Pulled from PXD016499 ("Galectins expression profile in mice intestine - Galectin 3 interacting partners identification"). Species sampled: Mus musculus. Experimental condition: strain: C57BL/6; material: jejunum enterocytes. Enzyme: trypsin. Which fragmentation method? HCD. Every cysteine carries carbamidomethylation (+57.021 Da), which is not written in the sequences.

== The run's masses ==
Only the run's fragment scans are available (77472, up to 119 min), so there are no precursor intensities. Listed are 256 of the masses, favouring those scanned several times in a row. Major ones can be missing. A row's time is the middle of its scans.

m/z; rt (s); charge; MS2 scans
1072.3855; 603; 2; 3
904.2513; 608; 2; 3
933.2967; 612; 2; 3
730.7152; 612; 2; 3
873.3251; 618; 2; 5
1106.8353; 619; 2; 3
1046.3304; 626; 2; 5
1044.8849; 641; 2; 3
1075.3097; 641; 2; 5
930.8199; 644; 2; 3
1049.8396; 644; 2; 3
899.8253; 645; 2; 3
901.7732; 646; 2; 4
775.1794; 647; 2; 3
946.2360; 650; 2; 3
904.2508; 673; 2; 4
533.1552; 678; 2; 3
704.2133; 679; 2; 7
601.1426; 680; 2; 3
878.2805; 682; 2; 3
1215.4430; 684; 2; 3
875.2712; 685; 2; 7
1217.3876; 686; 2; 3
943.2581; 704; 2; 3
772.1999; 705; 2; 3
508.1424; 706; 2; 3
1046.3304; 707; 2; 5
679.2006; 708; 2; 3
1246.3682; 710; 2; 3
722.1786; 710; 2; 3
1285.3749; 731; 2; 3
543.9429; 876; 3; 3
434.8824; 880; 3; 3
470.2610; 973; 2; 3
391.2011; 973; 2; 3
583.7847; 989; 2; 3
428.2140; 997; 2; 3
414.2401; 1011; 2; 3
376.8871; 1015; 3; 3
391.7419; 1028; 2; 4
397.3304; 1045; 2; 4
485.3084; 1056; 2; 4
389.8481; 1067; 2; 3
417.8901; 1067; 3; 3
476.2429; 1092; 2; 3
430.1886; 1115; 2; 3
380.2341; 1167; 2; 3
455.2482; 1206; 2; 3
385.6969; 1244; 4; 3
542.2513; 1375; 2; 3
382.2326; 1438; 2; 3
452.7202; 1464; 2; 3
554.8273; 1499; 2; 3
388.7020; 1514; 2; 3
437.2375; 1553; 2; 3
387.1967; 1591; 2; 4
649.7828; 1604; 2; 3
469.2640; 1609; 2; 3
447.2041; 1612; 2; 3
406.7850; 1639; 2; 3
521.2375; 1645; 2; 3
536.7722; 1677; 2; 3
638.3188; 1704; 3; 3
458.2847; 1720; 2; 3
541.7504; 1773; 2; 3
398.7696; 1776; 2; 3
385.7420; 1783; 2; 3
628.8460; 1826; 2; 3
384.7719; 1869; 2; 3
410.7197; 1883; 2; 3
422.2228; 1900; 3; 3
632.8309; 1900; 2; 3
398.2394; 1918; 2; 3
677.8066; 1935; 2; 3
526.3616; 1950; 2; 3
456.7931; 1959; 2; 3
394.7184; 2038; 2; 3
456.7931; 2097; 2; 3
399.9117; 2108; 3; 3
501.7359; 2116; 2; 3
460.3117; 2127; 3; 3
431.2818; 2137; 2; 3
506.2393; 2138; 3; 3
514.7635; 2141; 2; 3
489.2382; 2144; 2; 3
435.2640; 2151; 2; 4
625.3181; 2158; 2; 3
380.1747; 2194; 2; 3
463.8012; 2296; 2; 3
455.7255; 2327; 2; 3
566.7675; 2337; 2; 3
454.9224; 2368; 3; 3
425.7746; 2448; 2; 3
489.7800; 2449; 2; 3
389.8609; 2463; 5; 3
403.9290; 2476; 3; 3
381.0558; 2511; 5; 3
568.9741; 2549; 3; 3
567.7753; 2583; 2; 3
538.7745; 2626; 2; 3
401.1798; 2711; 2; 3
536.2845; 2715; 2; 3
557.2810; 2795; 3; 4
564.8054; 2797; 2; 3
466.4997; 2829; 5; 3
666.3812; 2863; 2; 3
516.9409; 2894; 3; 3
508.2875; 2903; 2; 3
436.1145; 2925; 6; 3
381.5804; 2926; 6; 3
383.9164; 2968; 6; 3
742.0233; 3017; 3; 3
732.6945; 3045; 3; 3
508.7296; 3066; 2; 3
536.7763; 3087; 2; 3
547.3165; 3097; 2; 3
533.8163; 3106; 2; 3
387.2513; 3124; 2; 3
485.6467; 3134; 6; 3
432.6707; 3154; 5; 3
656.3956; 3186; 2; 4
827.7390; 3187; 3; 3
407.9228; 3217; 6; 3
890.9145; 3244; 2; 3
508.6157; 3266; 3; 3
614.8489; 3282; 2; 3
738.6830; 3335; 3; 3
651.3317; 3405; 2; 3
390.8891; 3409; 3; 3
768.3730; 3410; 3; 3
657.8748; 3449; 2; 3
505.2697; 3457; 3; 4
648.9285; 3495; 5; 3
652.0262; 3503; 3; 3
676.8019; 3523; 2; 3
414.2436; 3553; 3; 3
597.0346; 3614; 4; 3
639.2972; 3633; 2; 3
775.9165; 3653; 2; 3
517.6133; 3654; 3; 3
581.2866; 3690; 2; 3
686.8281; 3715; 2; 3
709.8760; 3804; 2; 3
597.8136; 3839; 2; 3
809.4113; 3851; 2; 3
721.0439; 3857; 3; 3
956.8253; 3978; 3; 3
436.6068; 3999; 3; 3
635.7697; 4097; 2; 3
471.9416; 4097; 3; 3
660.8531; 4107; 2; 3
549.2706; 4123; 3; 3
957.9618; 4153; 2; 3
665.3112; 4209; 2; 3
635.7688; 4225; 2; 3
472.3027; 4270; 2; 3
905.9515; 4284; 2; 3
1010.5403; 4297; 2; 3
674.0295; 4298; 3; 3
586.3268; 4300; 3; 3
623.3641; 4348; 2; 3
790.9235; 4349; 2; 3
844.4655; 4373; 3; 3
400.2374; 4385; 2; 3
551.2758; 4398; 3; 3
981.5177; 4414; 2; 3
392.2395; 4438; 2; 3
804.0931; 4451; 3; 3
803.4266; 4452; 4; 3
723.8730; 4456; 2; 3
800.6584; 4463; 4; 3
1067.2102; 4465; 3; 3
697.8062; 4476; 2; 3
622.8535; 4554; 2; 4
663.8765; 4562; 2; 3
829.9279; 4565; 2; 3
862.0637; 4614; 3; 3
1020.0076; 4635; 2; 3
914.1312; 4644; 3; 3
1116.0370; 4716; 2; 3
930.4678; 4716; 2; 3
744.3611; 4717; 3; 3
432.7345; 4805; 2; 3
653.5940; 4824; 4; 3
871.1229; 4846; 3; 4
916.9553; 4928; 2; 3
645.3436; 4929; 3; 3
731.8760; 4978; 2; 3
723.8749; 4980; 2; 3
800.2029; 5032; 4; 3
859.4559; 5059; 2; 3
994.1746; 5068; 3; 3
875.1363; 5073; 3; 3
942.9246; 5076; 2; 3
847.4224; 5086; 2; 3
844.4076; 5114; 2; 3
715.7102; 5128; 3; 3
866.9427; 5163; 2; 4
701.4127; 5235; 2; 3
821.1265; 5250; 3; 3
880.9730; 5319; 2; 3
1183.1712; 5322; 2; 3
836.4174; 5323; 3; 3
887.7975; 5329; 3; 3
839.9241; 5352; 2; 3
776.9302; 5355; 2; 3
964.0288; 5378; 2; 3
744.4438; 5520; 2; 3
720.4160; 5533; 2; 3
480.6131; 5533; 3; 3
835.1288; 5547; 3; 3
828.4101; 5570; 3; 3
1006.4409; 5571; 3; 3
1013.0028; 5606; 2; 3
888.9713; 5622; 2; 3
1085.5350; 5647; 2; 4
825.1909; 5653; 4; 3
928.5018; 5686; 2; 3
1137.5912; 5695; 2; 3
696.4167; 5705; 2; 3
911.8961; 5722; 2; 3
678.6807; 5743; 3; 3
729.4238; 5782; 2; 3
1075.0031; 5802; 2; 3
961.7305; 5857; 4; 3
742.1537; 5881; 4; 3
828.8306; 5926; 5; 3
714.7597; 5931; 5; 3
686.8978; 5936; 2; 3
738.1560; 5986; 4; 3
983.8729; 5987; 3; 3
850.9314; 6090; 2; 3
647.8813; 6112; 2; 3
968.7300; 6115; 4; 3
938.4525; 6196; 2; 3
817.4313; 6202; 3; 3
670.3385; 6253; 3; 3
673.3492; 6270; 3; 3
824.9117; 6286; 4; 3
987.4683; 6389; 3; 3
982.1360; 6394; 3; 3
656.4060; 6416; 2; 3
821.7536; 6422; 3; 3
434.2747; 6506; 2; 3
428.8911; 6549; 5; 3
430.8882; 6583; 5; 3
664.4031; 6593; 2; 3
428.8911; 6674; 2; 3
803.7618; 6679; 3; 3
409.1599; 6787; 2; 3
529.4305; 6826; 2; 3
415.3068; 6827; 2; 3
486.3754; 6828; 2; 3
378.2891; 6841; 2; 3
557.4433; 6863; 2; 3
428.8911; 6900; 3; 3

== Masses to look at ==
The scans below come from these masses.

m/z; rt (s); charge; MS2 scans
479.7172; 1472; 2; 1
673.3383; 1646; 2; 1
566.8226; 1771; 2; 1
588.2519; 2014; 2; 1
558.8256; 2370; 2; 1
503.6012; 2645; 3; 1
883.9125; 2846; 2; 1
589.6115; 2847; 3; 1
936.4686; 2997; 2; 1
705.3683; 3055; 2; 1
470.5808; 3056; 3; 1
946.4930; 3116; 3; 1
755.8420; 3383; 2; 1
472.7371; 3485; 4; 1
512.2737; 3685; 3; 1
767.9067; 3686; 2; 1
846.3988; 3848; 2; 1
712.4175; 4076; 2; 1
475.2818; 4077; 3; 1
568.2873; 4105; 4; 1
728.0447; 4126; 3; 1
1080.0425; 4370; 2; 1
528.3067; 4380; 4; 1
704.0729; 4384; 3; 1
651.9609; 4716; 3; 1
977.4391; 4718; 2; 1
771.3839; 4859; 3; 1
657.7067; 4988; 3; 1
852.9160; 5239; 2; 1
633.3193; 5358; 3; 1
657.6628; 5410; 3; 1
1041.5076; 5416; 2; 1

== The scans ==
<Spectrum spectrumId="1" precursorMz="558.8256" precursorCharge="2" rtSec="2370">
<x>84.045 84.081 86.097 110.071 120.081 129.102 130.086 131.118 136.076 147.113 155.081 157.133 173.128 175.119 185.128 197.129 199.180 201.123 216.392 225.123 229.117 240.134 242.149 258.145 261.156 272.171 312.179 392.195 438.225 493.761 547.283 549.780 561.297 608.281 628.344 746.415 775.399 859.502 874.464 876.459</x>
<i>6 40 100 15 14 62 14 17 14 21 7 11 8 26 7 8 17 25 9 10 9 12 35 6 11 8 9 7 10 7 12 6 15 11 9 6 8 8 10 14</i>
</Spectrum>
Fragment assignments: 147.113 is y1; 261.156 is y2; 392.195 is y3; 746.415 is y6; 859.502 is y7; 258.145 is b2; 129.102 is y1-H2O; 130.086 is y1-NH3; 240.134 is b2-H2O; 84.045 is imm. E-H2O; 84.081 is imm. K-NH3; 86.097 is imm. L/I
Match: KEILQIMNK (high, 99%)

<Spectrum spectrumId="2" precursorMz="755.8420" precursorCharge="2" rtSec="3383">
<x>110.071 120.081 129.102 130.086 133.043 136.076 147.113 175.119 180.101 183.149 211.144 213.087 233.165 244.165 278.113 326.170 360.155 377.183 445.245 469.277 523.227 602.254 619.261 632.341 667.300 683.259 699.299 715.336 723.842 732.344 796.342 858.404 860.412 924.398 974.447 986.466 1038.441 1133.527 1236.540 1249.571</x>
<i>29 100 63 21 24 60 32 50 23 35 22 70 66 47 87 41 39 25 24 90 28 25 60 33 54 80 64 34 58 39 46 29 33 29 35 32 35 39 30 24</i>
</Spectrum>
Fragment assignments: 175.119 is y1; 523.227 is y4; 683.259 is y5; 796.342 is y6; 924.398 is y7; 1038.441 is y8; 699.299 is y11++; 211.144 is b2; 326.170 is b3; 715.336 is b6; 619.261 is y5-CH4SO; 732.344 is y6-CH4SO; 974.447 is y8-CH4SO; 1236.540 is y10-CH4SO; 667.300 is y11-CH4SO++; 183.149 is a2; 723.842 is precursor-CH4SO++; 360.155 is int PDF; 602.254 is int PDFNQ; 120.081 is imm. F; 133.043 is imm. C(cam)
Match: LPDFNQICSNM[Oxidation]R (high, 99%)

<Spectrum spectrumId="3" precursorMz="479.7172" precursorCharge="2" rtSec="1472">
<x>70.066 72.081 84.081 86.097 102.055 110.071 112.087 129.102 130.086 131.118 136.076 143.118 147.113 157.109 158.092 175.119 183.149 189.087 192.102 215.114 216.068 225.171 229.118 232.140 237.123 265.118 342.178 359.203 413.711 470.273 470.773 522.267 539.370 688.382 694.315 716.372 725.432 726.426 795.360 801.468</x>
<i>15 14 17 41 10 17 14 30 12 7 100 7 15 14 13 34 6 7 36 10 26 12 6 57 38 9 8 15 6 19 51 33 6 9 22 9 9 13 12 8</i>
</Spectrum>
Fragment assignments: 175.119 is y1; 359.203 is y3; 522.267 is y4; 694.315 is y6; 795.360 is y7; 265.118 is b2; 157.109 is y1-H2O; 158.092 is y1-NH3; 342.178 is y3-NH3; 237.123 is a2; 70.066 is imm. P; 112.087 is imm. R-NH3; 136.076 is imm. Y
Match: YTGDYPSR (high, 99%)

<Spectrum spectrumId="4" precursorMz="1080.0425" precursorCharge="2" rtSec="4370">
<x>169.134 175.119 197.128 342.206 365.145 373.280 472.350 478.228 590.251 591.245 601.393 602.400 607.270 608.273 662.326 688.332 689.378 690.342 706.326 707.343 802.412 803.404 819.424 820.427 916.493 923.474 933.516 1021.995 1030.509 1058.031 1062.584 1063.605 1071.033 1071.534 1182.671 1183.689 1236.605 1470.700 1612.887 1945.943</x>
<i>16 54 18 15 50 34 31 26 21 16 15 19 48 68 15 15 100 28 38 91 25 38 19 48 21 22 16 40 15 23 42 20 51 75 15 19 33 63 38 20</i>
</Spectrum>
Fragment assignments: 175.119 is y1; 689.378 is y5; 1236.605 is y10; 1030.509 is y16++; 197.128 is b2; 923.474 is b7; 1470.700 is b12; 688.332 is y11-NH3++; 1945.943 is y15-NH3; 1021.995 is y16-NH3++; 169.134 is a2; 1071.033 is precursor-H2O++; 1071.534 is precursor-NH3++
Match: VPPFYYRPTFSDCQLLR (fairly high, 90%)

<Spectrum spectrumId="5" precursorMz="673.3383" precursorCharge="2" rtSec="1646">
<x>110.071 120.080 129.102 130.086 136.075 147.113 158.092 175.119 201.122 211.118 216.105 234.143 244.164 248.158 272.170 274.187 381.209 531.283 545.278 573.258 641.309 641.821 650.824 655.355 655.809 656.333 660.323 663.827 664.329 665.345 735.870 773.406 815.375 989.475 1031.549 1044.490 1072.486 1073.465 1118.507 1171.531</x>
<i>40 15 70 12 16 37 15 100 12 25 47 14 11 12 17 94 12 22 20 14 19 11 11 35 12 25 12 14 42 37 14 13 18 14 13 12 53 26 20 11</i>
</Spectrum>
Fragment assignments: 175.119 is y1; 274.187 is y2; 531.283 is y4; 660.323 is y5; 773.406 is y6; 989.475 is y8; 1118.507 is y9; 573.258 is b5; 815.375 is b7; 1072.486 is b9; 1171.531 is b10; 158.092 is y1-NH3; 211.118 is b2-NH3; 1044.490 is a9; 664.329 is precursor-H2O++
Match: ARESELEQEVR (high, 99%)

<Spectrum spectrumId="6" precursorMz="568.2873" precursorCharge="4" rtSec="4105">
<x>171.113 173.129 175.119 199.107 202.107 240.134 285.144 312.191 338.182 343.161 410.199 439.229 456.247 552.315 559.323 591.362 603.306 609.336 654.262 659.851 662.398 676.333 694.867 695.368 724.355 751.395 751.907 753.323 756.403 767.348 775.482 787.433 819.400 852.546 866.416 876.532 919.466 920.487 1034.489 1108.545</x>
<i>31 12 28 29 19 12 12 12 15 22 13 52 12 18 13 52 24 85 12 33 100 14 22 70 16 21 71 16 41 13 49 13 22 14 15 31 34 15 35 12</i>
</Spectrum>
Fragment assignments: 175.119 is y1; 338.182 is y2; 439.229 is y3; 552.315 is y4; 609.336 is y5; 756.403 is y6; 919.466 is y7; 1034.489 is y8; 724.355 is y17+++; 753.323 is b6; 866.416 is b7; 1108.545 is b9; 676.333 is b11++
Match: VCEHLNLLEKDYFGLTYR (high, 99%)
Apparently also in the isolation window: TGTTIAGLVFR [z=2] - 591.362 is y5; 662.398 is y6; 775.482 is y7; 876.532 is y8

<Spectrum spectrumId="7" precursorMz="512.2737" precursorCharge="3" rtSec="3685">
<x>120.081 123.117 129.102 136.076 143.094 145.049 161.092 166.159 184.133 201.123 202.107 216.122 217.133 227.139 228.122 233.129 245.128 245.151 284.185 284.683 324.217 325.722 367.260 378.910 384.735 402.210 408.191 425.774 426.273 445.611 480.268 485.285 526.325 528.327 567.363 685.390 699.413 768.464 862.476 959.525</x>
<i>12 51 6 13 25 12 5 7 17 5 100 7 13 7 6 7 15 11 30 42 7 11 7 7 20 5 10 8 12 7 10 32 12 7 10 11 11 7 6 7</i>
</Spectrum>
Fragment assignments: 699.413 is y6; 862.476 is y7; 959.525 is y8; 480.268 is y8++; 245.128 is b2; 408.191 is b3; 129.102 is y1-H2O; 227.139 is y2-NH3; 217.133 is a2; 120.081 is imm. F; 136.076 is imm. Y
Match: [Delta:H(2)C(2)]-FAYPAPYTTRPPK (very low, 35%) or something unlisted (medium, 65%)

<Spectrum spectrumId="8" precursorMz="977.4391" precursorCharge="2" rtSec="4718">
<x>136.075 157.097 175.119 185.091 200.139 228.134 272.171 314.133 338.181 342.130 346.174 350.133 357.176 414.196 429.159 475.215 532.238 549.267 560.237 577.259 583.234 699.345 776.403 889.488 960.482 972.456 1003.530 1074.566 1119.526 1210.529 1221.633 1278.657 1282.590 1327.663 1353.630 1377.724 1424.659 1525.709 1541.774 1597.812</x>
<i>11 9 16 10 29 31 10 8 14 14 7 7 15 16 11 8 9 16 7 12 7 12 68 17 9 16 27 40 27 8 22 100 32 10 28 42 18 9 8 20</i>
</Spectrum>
Fragment assignments: 175.119 is y1; 272.171 is y2; 699.345 is y5; 972.456 is y7; 1119.526 is y8; 1282.590 is y9; 1353.630 is y10; 1424.659 is y11; 1525.709 is y12; 185.091 is b2; 314.133 is b3; 429.159 is b4; 583.234 is b6-H2O; 157.097 is a2; 342.130 is int PED; 136.075 is imm. Y
Match: SPEDTAAYFCIYTYPR (high, 99%)
Apparently also in the isolation window: NLEGYVGFANLPNQVYR [z=2] - 228.134 is b2; 338.181 is y2; 357.176 is b3; 414.196 is b4; 577.259 is b5; 776.403 is y6; 889.488 is y7; 1003.530 is y8; 1074.566 is y9; 1221.633 is y10; 1278.657 is y11; 1377.724 is y12; 1597.812 is y14

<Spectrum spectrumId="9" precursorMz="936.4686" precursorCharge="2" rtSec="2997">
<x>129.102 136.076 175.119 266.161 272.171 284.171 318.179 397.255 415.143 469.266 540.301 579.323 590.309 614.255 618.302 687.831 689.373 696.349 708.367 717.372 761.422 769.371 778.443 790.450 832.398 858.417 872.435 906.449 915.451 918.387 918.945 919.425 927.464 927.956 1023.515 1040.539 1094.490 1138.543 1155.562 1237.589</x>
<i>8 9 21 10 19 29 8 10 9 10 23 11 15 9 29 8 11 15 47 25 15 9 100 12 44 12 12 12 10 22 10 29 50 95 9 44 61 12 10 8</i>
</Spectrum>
Fragment assignments: 175.119 is y1; 272.171 is y2; 778.443 is y6; 1040.539 is y8; 1155.562 is y9; 696.349 is y11++; 318.179 is b3; 618.302 is b5; 717.372 is b6; 832.398 is b7; 1094.490 is b9; 761.422 is y6-NH3; 1023.515 is y8-NH3; 1138.543 is y9-NH3; 687.831 is y11-NH3++; 769.371 is y12-NH3++; 590.309 is a5; 689.373 is a6; 927.464 is precursor-H2O++; 927.956 is precursor-NH3++; 136.076 is imm. Y
Match: FGLYHVDFDHVNRPR (high, 99%)

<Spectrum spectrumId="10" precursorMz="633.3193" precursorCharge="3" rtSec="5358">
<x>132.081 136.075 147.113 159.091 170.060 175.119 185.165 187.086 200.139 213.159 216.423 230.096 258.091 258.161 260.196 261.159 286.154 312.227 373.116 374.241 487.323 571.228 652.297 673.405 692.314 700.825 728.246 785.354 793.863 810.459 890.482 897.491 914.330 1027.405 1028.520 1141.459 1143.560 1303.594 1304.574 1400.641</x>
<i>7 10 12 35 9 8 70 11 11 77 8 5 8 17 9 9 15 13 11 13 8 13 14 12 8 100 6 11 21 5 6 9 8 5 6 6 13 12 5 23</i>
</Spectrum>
Fragment assignments: 147.113 is y1; 260.196 is y2; 374.241 is y3; 487.323 is y4; 673.405 is y5; 810.459 is y6; 897.491 is y7; 1143.560 is y9; 1303.594 is y10; 652.297 is y10++; 1400.641 is y11; 700.825 is y11++; 793.863 is y12++; 213.159 is b2; 312.227 is b3; 692.314 is y11-NH3++; 785.354 is y12-NH3++; 185.165 is a2; 230.096 is int PC-CO; 258.091 is int PC; 258.161 is int VW-CO; 286.154 is int VW; 373.116 is int PCD; 728.246 is int PCDMSH; 159.091 is imm. W
Match: VLVWPCDMSHWLNLK (high, 99%)

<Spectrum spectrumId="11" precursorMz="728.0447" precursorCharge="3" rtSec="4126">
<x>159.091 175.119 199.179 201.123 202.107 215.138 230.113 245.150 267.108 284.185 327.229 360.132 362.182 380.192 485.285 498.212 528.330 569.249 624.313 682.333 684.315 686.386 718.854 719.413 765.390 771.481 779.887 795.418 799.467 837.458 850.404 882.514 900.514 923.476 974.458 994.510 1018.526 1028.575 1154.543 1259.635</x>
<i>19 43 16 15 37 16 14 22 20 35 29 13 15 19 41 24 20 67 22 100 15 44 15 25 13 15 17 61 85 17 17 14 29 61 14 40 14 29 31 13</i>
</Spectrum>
Fragment assignments: 175.119 is y1; 498.212 is y3; 569.249 is y4; 682.333 is y5; 795.418 is y6; 923.476 is y7; 994.510 is y8; 1154.543 is y9; 201.123 is b2; 686.386 is b6; 799.467 is b7; 900.514 is b8; 1028.575 is b9; 1259.635 is b11; 215.138 is int TL; 230.113 is int TQ; 360.132 is int QCA
Match: TVRDTLITQCAQILACYR (high, 99%)

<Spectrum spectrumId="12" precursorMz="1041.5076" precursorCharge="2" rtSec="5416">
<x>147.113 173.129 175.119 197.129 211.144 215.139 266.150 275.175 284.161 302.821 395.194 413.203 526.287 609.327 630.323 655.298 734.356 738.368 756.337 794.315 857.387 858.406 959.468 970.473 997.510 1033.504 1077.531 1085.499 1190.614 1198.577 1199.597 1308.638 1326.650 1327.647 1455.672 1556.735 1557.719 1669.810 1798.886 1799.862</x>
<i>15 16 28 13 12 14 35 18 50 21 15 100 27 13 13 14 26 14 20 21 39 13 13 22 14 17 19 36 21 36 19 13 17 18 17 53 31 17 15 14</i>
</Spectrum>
Fragment assignments: 147.113 is y1; 655.298 is y5; 756.337 is y6; 857.387 is y7; 970.473 is y8; 1085.499 is y9; 1198.577 is y10; 1326.650 is y11; 1455.672 is y12; 1556.735 is y13; 1669.810 is y14; 1798.886 is y15; 284.161 is b2; 413.203 is b3; 526.287 is b4; 997.510 is b8; 1308.638 is y11-H2O; 266.150 is b2-H2O; 395.194 is b3-H2O; 609.327 is b5-H2O; 738.368 is b6-H2O; 197.129 is int IT-H2O; 215.139 is int IT; 1327.647 is y11 M+1
Match: [Acetyl]-IQEITEQLDITTSEYEK (medium, 75%) or something unlisted (very low, 25%)

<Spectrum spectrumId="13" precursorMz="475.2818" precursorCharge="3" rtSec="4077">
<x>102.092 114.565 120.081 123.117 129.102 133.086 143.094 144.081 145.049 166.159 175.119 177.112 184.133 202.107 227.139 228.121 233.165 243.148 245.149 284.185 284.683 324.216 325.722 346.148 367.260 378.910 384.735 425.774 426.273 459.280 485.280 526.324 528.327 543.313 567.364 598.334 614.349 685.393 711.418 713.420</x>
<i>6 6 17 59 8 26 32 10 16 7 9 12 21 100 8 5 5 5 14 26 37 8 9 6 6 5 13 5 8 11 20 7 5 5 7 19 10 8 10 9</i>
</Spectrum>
Fragment assignments: 175.119 is y1; 598.334 is y4; 711.418 is y5; 543.313 is b5; 614.349 is b6; 713.420 is b7; 120.081 is imm. F
Match: KITEAAVLLFYR (fairly high, 90%)

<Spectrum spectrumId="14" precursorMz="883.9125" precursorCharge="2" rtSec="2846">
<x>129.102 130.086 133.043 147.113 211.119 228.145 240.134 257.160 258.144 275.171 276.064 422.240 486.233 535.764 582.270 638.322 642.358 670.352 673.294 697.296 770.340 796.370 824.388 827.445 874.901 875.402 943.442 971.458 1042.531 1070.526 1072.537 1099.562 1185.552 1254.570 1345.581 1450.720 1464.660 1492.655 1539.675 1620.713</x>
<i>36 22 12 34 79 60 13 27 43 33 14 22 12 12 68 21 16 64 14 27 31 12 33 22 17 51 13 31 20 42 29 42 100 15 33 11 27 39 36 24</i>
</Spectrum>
Fragment assignments: 147.113 is y1; 275.171 is y2; 422.240 is y3; 582.270 is y4; 697.296 is y5; 796.370 is y6; 943.442 is y7; 1539.675 is y13; 770.340 is y13++; 228.145 is b2; 638.322 is b6; 824.388 is b8; 971.458 is b9; 486.233 is b9++; 1070.526 is b10; 535.764 is b10++; 1185.552 is b11; 1345.581 is b12; 673.294 is b12++; 1492.655 is b13; 1620.713 is b14; 129.102 is y1-H2O; 130.086 is y1-NH3; 257.160 is y2-H2O; 258.144 is y2-NH3; 211.119 is b2-NH3; 1042.531 is a10; 1464.660 is a13; 874.901 is precursor-H2O++; 875.402 is precursor-NH3++; 276.064 is int DC; 133.043 is imm. C(cam)
Match: ARPPSEGEFVDCFQK (high, 99%)

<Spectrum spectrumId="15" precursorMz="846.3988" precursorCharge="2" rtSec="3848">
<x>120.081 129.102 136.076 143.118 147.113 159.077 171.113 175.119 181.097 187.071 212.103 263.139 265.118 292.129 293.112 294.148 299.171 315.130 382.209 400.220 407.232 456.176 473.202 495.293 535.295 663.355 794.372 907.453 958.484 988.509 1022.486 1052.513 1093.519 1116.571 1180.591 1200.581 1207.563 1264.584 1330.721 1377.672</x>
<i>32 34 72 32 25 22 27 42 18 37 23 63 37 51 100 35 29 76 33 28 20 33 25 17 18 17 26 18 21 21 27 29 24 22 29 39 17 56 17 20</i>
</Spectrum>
Fragment assignments: 175.119 is y1; 794.372 is y6; 907.453 is y7; 1022.486 is y8; 1093.519 is y9; 1207.563 is y10; 1264.584 is y11; 1377.672 is y12; 187.071 is b2; 315.130 is b3; 400.220 is y3-NH3; 958.484 is y8-CH4SO; 1200.581 is y11-CH4SO; 159.077 is a2; 299.171 is int QLG
Match: DAQLGNADIEM[Oxidation]TLER (high, 99%)

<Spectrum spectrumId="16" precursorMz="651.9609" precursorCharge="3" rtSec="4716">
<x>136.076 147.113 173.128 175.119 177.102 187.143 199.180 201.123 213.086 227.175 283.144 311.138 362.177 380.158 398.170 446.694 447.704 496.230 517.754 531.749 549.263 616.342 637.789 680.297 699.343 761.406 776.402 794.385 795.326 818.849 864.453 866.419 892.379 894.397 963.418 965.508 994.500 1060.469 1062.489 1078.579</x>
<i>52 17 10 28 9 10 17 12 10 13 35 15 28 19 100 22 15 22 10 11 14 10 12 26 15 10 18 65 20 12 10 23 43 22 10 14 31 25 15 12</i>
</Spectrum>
Fragment assignments: 175.119 is y1; 699.343 is y5; 136.076 is imm. Y
Match: SPEDTAAYFCIYTYPR (low, 60%) or something unlisted (low, 40%)

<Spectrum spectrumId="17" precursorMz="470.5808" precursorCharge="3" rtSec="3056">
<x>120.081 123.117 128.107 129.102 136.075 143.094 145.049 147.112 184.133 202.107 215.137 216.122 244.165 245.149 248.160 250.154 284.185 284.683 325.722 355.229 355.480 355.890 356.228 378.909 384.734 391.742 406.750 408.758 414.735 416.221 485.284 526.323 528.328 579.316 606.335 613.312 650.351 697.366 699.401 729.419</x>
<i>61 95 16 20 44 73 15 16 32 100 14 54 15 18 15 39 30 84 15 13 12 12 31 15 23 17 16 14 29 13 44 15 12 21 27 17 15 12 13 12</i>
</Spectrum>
Fragment assignments: 147.112 is y1; 248.160 is y2; 579.316 is y5; 650.351 is y6; 356.228 is b3; 613.312 is b5; 129.102 is y1-H2O; 120.081 is b2-H2O++
Match: KQVPCFASMLTK (high, 99%)

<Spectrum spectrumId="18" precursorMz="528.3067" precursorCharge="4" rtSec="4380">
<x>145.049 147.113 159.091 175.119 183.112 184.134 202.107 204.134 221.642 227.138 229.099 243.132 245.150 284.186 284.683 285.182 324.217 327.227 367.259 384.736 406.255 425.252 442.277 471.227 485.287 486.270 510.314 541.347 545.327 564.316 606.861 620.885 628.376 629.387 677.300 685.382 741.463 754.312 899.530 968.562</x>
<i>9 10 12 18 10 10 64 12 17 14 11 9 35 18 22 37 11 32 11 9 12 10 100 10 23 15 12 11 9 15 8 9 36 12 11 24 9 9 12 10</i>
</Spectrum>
Fragment assignments: 175.119 is y1; 442.277 is y4; 221.642 is y4++; 541.347 is y5; 628.376 is y6; 741.463 is y7; 899.530 is b8; 564.316 is b10++; 685.382 is b12++; 425.252 is y4-NH3; 471.227 is int PMLE
Match: RDVITSKVPMLELSVPGIR (fairly high, 90%)

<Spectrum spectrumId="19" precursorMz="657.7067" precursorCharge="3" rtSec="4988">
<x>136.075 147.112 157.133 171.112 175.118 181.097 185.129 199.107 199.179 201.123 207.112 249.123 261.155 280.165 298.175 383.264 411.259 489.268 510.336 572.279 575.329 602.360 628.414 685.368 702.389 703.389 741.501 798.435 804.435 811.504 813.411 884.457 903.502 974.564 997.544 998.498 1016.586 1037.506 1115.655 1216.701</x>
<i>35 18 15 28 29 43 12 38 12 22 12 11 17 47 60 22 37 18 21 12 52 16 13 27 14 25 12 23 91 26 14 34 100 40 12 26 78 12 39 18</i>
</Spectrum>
Fragment assignments: 147.112 is y1; 510.336 is y4; 811.504 is y7; 974.564 is y8; 572.279 is b4; 685.368 is b5; 813.411 is b6; 884.457 is b7; 997.544 is b8; 136.075 is imm. Y
Match: KQEWIQAIYSTIHLLK (high, 99%)

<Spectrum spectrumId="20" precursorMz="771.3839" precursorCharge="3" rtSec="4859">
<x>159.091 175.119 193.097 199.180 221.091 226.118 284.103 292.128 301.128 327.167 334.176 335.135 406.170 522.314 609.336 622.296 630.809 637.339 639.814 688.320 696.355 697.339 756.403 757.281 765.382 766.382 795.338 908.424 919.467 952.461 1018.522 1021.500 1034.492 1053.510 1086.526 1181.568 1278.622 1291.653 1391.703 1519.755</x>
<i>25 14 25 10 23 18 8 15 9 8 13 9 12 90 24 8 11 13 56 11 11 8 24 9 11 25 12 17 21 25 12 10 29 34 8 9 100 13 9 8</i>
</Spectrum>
Fragment assignments: 175.119 is y1; 609.336 is y5; 756.403 is y6; 919.467 is y7; 1034.492 is y8; 795.338 is b6; 908.424 is b7; 1021.500 is b8; 697.339 is b11++; 284.103 is b2-H2O; 765.382 is precursor-H2O+++
Match: [Acetyl]-VCEHLNLLEKDYFGLTYR (very low, 35%) or something unlisted (medium, 65%)

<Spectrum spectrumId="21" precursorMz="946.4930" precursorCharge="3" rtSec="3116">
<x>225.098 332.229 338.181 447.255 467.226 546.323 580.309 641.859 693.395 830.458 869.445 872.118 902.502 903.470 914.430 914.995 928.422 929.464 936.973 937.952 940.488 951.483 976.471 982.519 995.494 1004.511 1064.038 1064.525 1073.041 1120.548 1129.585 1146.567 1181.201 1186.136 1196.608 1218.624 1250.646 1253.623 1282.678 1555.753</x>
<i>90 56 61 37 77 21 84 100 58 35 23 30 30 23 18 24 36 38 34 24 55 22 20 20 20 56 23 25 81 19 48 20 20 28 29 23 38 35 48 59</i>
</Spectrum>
Fragment assignments: 332.229 is y3; 447.255 is y4; 546.323 is y5; 641.859 is y12++; 1004.511 is y19++; 1073.041 is y20++; 1129.585 is y21++; 1186.136 is y22++; 1250.646 is y23++; 225.098 is b2; 338.181 is b3; 467.226 is b4; 580.309 is b5; 693.395 is b6; 830.458 is b7; 1555.753 is b14; 1146.567 is b21++; 1253.623 is b23++; 1064.038 is y20-H2O++; 1064.525 is y20-NH3++; 940.488 is precursor-H2O+++
Match: SHIEIIHGYATFADGPRPTVEVN[Deamidated]GKK (fairly high, 90%)

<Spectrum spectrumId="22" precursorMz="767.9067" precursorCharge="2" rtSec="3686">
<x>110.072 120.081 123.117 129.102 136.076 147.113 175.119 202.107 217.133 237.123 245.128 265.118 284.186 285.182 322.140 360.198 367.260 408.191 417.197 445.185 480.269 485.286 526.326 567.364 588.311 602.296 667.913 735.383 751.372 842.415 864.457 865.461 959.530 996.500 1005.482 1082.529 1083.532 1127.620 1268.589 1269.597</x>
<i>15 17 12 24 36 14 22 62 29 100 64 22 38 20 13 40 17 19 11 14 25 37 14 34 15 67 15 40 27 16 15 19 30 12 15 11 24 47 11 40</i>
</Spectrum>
Fragment assignments: -
Match: not identified

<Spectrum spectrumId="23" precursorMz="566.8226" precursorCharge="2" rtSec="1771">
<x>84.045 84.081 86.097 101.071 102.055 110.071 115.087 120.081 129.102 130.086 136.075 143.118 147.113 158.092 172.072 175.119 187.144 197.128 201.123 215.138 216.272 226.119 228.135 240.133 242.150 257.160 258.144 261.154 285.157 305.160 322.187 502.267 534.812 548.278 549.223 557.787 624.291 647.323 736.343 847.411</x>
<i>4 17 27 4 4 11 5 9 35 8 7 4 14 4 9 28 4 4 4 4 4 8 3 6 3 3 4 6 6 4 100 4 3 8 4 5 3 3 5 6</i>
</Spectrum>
Against scan 1, the neutral mass is about 15.99 Da heavier. The peaks in common include that scan's b2, y1 and y2.
Fragment assignments: 147.113 is y1; 261.154 is y2; 258.144 is b2; 129.102 is y1-H2O; 130.086 is y1-NH3; 240.133 is b2-H2O; 84.045 is imm. E-H2O; 84.081 is imm. K-NH3; 86.097 is imm. L/I; 101.071 is imm. Q; 102.055 is imm. E
Match: KEILQIM[Oxidation]NK (fairly high, 90%)

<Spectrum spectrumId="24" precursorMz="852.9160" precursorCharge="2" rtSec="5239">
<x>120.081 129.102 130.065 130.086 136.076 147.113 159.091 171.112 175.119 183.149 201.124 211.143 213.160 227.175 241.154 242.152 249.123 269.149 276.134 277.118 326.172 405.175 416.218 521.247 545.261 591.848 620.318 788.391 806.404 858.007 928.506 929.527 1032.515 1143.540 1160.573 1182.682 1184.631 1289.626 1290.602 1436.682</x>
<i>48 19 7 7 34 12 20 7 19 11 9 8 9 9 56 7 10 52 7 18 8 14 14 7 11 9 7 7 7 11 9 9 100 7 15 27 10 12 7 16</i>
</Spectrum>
Fragment assignments: 175.119 is y1; 521.247 is y4; 620.318 is y5; 1032.515 is y9; 1160.573 is y10; 1289.626 is y11; 1436.682 is y12; 269.149 is b2; 416.218 is b3; 545.261 is b4; 1143.540 is y10-NH3; 241.154 is a2; 249.123 is int FE-CO; 277.118 is int FE; 405.175 is int FEQ; 120.081 is imm. F
Match: [Delta:H(2)C(2)]-EIFEQPESVVNTMR (fairly high, 85%) or something unlisted (very low, 15%)

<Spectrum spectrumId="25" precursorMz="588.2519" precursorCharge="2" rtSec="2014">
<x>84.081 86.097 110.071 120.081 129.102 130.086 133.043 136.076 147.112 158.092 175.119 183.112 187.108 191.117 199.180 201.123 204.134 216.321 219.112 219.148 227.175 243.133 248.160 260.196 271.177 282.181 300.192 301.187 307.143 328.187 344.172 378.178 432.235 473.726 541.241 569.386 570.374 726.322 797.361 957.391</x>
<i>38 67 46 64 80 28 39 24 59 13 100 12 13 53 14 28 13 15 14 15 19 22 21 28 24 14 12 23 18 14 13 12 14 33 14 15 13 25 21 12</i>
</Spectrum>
Fragment assignments: 147.112 is y1; 307.143 is y2; 378.178 is y3; 541.241 is y4; 726.322 is y6; 797.361 is y7; 957.391 is y8; 219.112 is b2; 129.102 is y1-H2O; 130.086 is y1-NH3; 191.117 is a2; 84.081 is imm. K-NH3; 120.081 is imm. F; 133.043 is imm. C(cam); 136.076 is imm. Y
Match: AFCAGQYACK (high, 99%)

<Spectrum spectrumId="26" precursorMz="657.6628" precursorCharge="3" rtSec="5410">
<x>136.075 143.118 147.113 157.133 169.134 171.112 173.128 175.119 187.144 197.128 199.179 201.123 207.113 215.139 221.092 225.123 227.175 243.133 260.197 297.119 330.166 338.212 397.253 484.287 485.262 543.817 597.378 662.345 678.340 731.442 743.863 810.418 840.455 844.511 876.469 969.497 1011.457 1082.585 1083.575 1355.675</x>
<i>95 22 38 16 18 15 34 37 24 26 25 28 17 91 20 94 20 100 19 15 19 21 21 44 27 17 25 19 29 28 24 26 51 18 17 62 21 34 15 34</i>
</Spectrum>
Fragment assignments: -
Match: no reliable match

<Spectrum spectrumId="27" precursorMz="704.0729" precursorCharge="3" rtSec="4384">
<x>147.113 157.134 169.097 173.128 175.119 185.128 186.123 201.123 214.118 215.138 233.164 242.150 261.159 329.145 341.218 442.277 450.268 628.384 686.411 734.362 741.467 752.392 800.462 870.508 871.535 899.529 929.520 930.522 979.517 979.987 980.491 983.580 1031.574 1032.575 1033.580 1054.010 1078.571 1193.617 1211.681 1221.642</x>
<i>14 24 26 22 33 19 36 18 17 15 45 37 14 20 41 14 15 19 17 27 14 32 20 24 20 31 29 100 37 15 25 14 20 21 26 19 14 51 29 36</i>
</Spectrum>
The same neutral mass as scan 18, at another charge and at about the same time. Shared peaks include that scan's b8, y1, y4, y6 and y7.
Fragment assignments: 175.119 is y1; 442.277 is y4; 628.384 is y6; 741.467 is y7; 870.508 is y8; 983.580 is y9; 1211.681 is y11; 800.462 is b7; 899.529 is b8; 450.268 is b8++; 871.535 is a8
Match: RDVITSKVPMLELSVPGIR (fairly high, 90%)
Apparently also in the isolation window: NVDVNLFESTIR [z=2] - 214.118 is b2; 329.145 is b3; 752.392 is y6; 979.517 is y8; 1193.617 is y10

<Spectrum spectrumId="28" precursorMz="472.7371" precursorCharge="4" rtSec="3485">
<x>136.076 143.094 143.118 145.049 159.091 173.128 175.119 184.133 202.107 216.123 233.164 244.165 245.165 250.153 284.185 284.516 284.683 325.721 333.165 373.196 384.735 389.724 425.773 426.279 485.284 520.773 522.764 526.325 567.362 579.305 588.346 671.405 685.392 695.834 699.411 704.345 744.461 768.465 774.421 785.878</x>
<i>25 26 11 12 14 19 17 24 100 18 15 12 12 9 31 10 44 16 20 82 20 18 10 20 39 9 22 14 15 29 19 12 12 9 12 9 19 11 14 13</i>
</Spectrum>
Fragment assignments: 175.119 is y1; 389.724 is y6++; 520.773 is y8++; 704.345 is y11++; 785.878 is y12++; 695.834 is y11-NH3++; 136.076 is imm. Y
Match: FGLYH[Oxidation]VDFDHVNRPR (low, 40%) or something unlisted (low, 60%)

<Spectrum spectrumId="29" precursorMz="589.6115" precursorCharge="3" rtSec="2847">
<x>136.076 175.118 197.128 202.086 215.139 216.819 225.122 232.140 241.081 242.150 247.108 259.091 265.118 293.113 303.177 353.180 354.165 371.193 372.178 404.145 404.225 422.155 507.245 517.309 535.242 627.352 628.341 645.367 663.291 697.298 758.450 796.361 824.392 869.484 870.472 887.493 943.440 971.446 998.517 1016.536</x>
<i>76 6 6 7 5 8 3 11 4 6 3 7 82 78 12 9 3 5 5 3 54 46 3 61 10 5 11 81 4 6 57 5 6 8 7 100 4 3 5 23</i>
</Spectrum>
The same neutral mass as scan 14, at another charge and at about the same time. Shared peaks include that scan's b8, b9, y5, y6 and y7.
Fragment assignments: 697.298 is y5; 796.361 is y6; 943.440 is y7; 824.392 is b8; 971.446 is b9
Match: ARPPSEGEFVDCFQK (low, 60%) or something unlisted (low, 40%)
Apparently also in the isolation window: YEELQITAGR [z=2] - 175.118 is y1; 232.140 is y2; 293.113 is b2; 303.177 is y3; 404.225 is y4; 422.155 is b3; 517.309 is y5; 535.242 is b4; 645.367 is y6; 758.450 is y7; 887.493 is y8; 1016.536 is y9

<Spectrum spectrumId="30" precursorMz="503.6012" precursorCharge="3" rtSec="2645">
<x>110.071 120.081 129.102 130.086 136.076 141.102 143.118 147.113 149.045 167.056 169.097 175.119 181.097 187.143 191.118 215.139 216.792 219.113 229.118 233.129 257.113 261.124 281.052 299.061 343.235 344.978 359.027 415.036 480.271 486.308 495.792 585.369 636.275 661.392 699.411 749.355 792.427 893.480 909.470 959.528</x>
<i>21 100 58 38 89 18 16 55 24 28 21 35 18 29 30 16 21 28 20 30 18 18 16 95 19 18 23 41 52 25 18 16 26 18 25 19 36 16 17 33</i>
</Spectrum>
Fragment assignments: 147.113 is y1; 699.411 is y6; 959.528 is y8; 480.271 is y8++; 219.113 is b2; 129.102 is y1-H2O; 130.086 is y1-NH3; 191.118 is a2; 120.081 is imm. F; 136.076 is imm. Y
Match: FAYPAPYTTRPPK (fairly high, 90%)

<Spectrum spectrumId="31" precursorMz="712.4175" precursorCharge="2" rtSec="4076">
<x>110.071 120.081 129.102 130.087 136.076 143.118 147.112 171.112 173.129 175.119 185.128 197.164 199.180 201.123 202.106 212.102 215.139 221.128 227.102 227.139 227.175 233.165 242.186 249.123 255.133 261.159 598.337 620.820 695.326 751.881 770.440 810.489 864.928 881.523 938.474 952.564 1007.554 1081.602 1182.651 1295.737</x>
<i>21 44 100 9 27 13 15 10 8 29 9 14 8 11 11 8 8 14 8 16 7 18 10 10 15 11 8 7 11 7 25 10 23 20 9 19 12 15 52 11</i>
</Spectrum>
Fragment assignments: 175.119 is y1; 598.337 is y4; 810.489 is y6; 881.523 is y7; 952.564 is y8; 1081.602 is y9; 1182.651 is y10; 1295.737 is y11; 242.186 is b2; 120.081 is imm. F; 136.076 is imm. Y
Match: KITEAAVLLFYR (high, 99%)

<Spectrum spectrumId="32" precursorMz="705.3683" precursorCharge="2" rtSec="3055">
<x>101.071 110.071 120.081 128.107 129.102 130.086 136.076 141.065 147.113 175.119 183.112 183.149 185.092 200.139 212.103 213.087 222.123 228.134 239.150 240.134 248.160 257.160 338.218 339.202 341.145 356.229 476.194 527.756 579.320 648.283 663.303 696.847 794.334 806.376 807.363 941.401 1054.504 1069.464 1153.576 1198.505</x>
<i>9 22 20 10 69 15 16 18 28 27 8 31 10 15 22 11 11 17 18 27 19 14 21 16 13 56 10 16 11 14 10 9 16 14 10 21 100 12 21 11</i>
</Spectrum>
The same neutral mass as scan 17, in a different charge state and at about the same time. The peaks in common include that scan's b3, y1, y2 and y5.
Fragment assignments: 147.113 is y1; 248.160 is y2; 579.320 is y5; 1054.504 is y9; 527.756 is y9++; 1153.576 is y10; 257.160 is b2; 356.229 is b3; 129.102 is y1-H2O; 130.086 is y1-NH3; 239.150 is b2-H2O; 240.134 is b2-NH3; 338.218 is b3-H2O; 339.202 is b3-NH3; 696.847 is precursor-NH3++; 200.139 is int QV-CO; 228.134 is int QV; 476.194 is int PCFA; 101.071 is imm. Q; 120.081 is imm. F
Match: KQVPCFASMLTK (fairly high, 90%)

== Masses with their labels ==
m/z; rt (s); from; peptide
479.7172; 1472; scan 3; YTGDYPSR
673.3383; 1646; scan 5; ARESELEQEVR
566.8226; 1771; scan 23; KEILQIM[Oxidation]NK
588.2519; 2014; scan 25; AFCAGQYACK
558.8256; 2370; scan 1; KEILQIMNK
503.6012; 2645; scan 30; FAYPAPYTTRPPK
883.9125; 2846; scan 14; ARPPSEGEFVDCFQK
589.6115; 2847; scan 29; ARPPSEGEFVDCFQK (uncertain)
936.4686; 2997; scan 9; FGLYHVDFDHVNRPR
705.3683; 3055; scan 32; KQVPCFASMLTK
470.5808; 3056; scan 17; KQVPCFASMLTK
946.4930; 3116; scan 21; SHIEIIHGYATFADGPRPTVEVN[Deamidated]GKK
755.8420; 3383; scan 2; LPDFNQICSNM[Oxidation]R
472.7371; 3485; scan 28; FGLYH[Oxidation]VDFDHVNRPR (only a guess)
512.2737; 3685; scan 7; [Delta:H(2)C(2)]-FAYPAPYTTRPPK (only a guess)
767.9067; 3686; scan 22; unassigned
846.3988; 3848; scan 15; DAQLGNADIEM[Oxidation]TLER
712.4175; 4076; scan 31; KITEAAVLLFYR
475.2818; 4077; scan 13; KITEAAVLLFYR
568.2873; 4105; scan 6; VCEHLNLLEKDYFGLTYR
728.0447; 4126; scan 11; TVRDTLITQCAQILACYR
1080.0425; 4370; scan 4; VPPFYYRPTFSDCQLLR
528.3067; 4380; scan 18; RDVITSKVPMLELSVPGIR
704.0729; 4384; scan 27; RDVITSKVPMLELSVPGIR
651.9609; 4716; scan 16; SPEDTAAYFCIYTYPR (uncertain)
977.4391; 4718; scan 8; SPEDTAAYFCIYTYPR
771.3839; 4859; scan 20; [Acetyl]-VCEHLNLLEKDYFGLTYR (only a guess)
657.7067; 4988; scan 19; KQEWIQAIYSTIHLLK
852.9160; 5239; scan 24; [Delta:H(2)C(2)]-EIFEQPESVVNTMR
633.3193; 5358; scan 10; VLVWPCDMSHWLNLK
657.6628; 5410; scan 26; unassigned
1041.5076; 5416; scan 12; [Acetyl]-IQEITEQLDITTSEYEK (uncertain)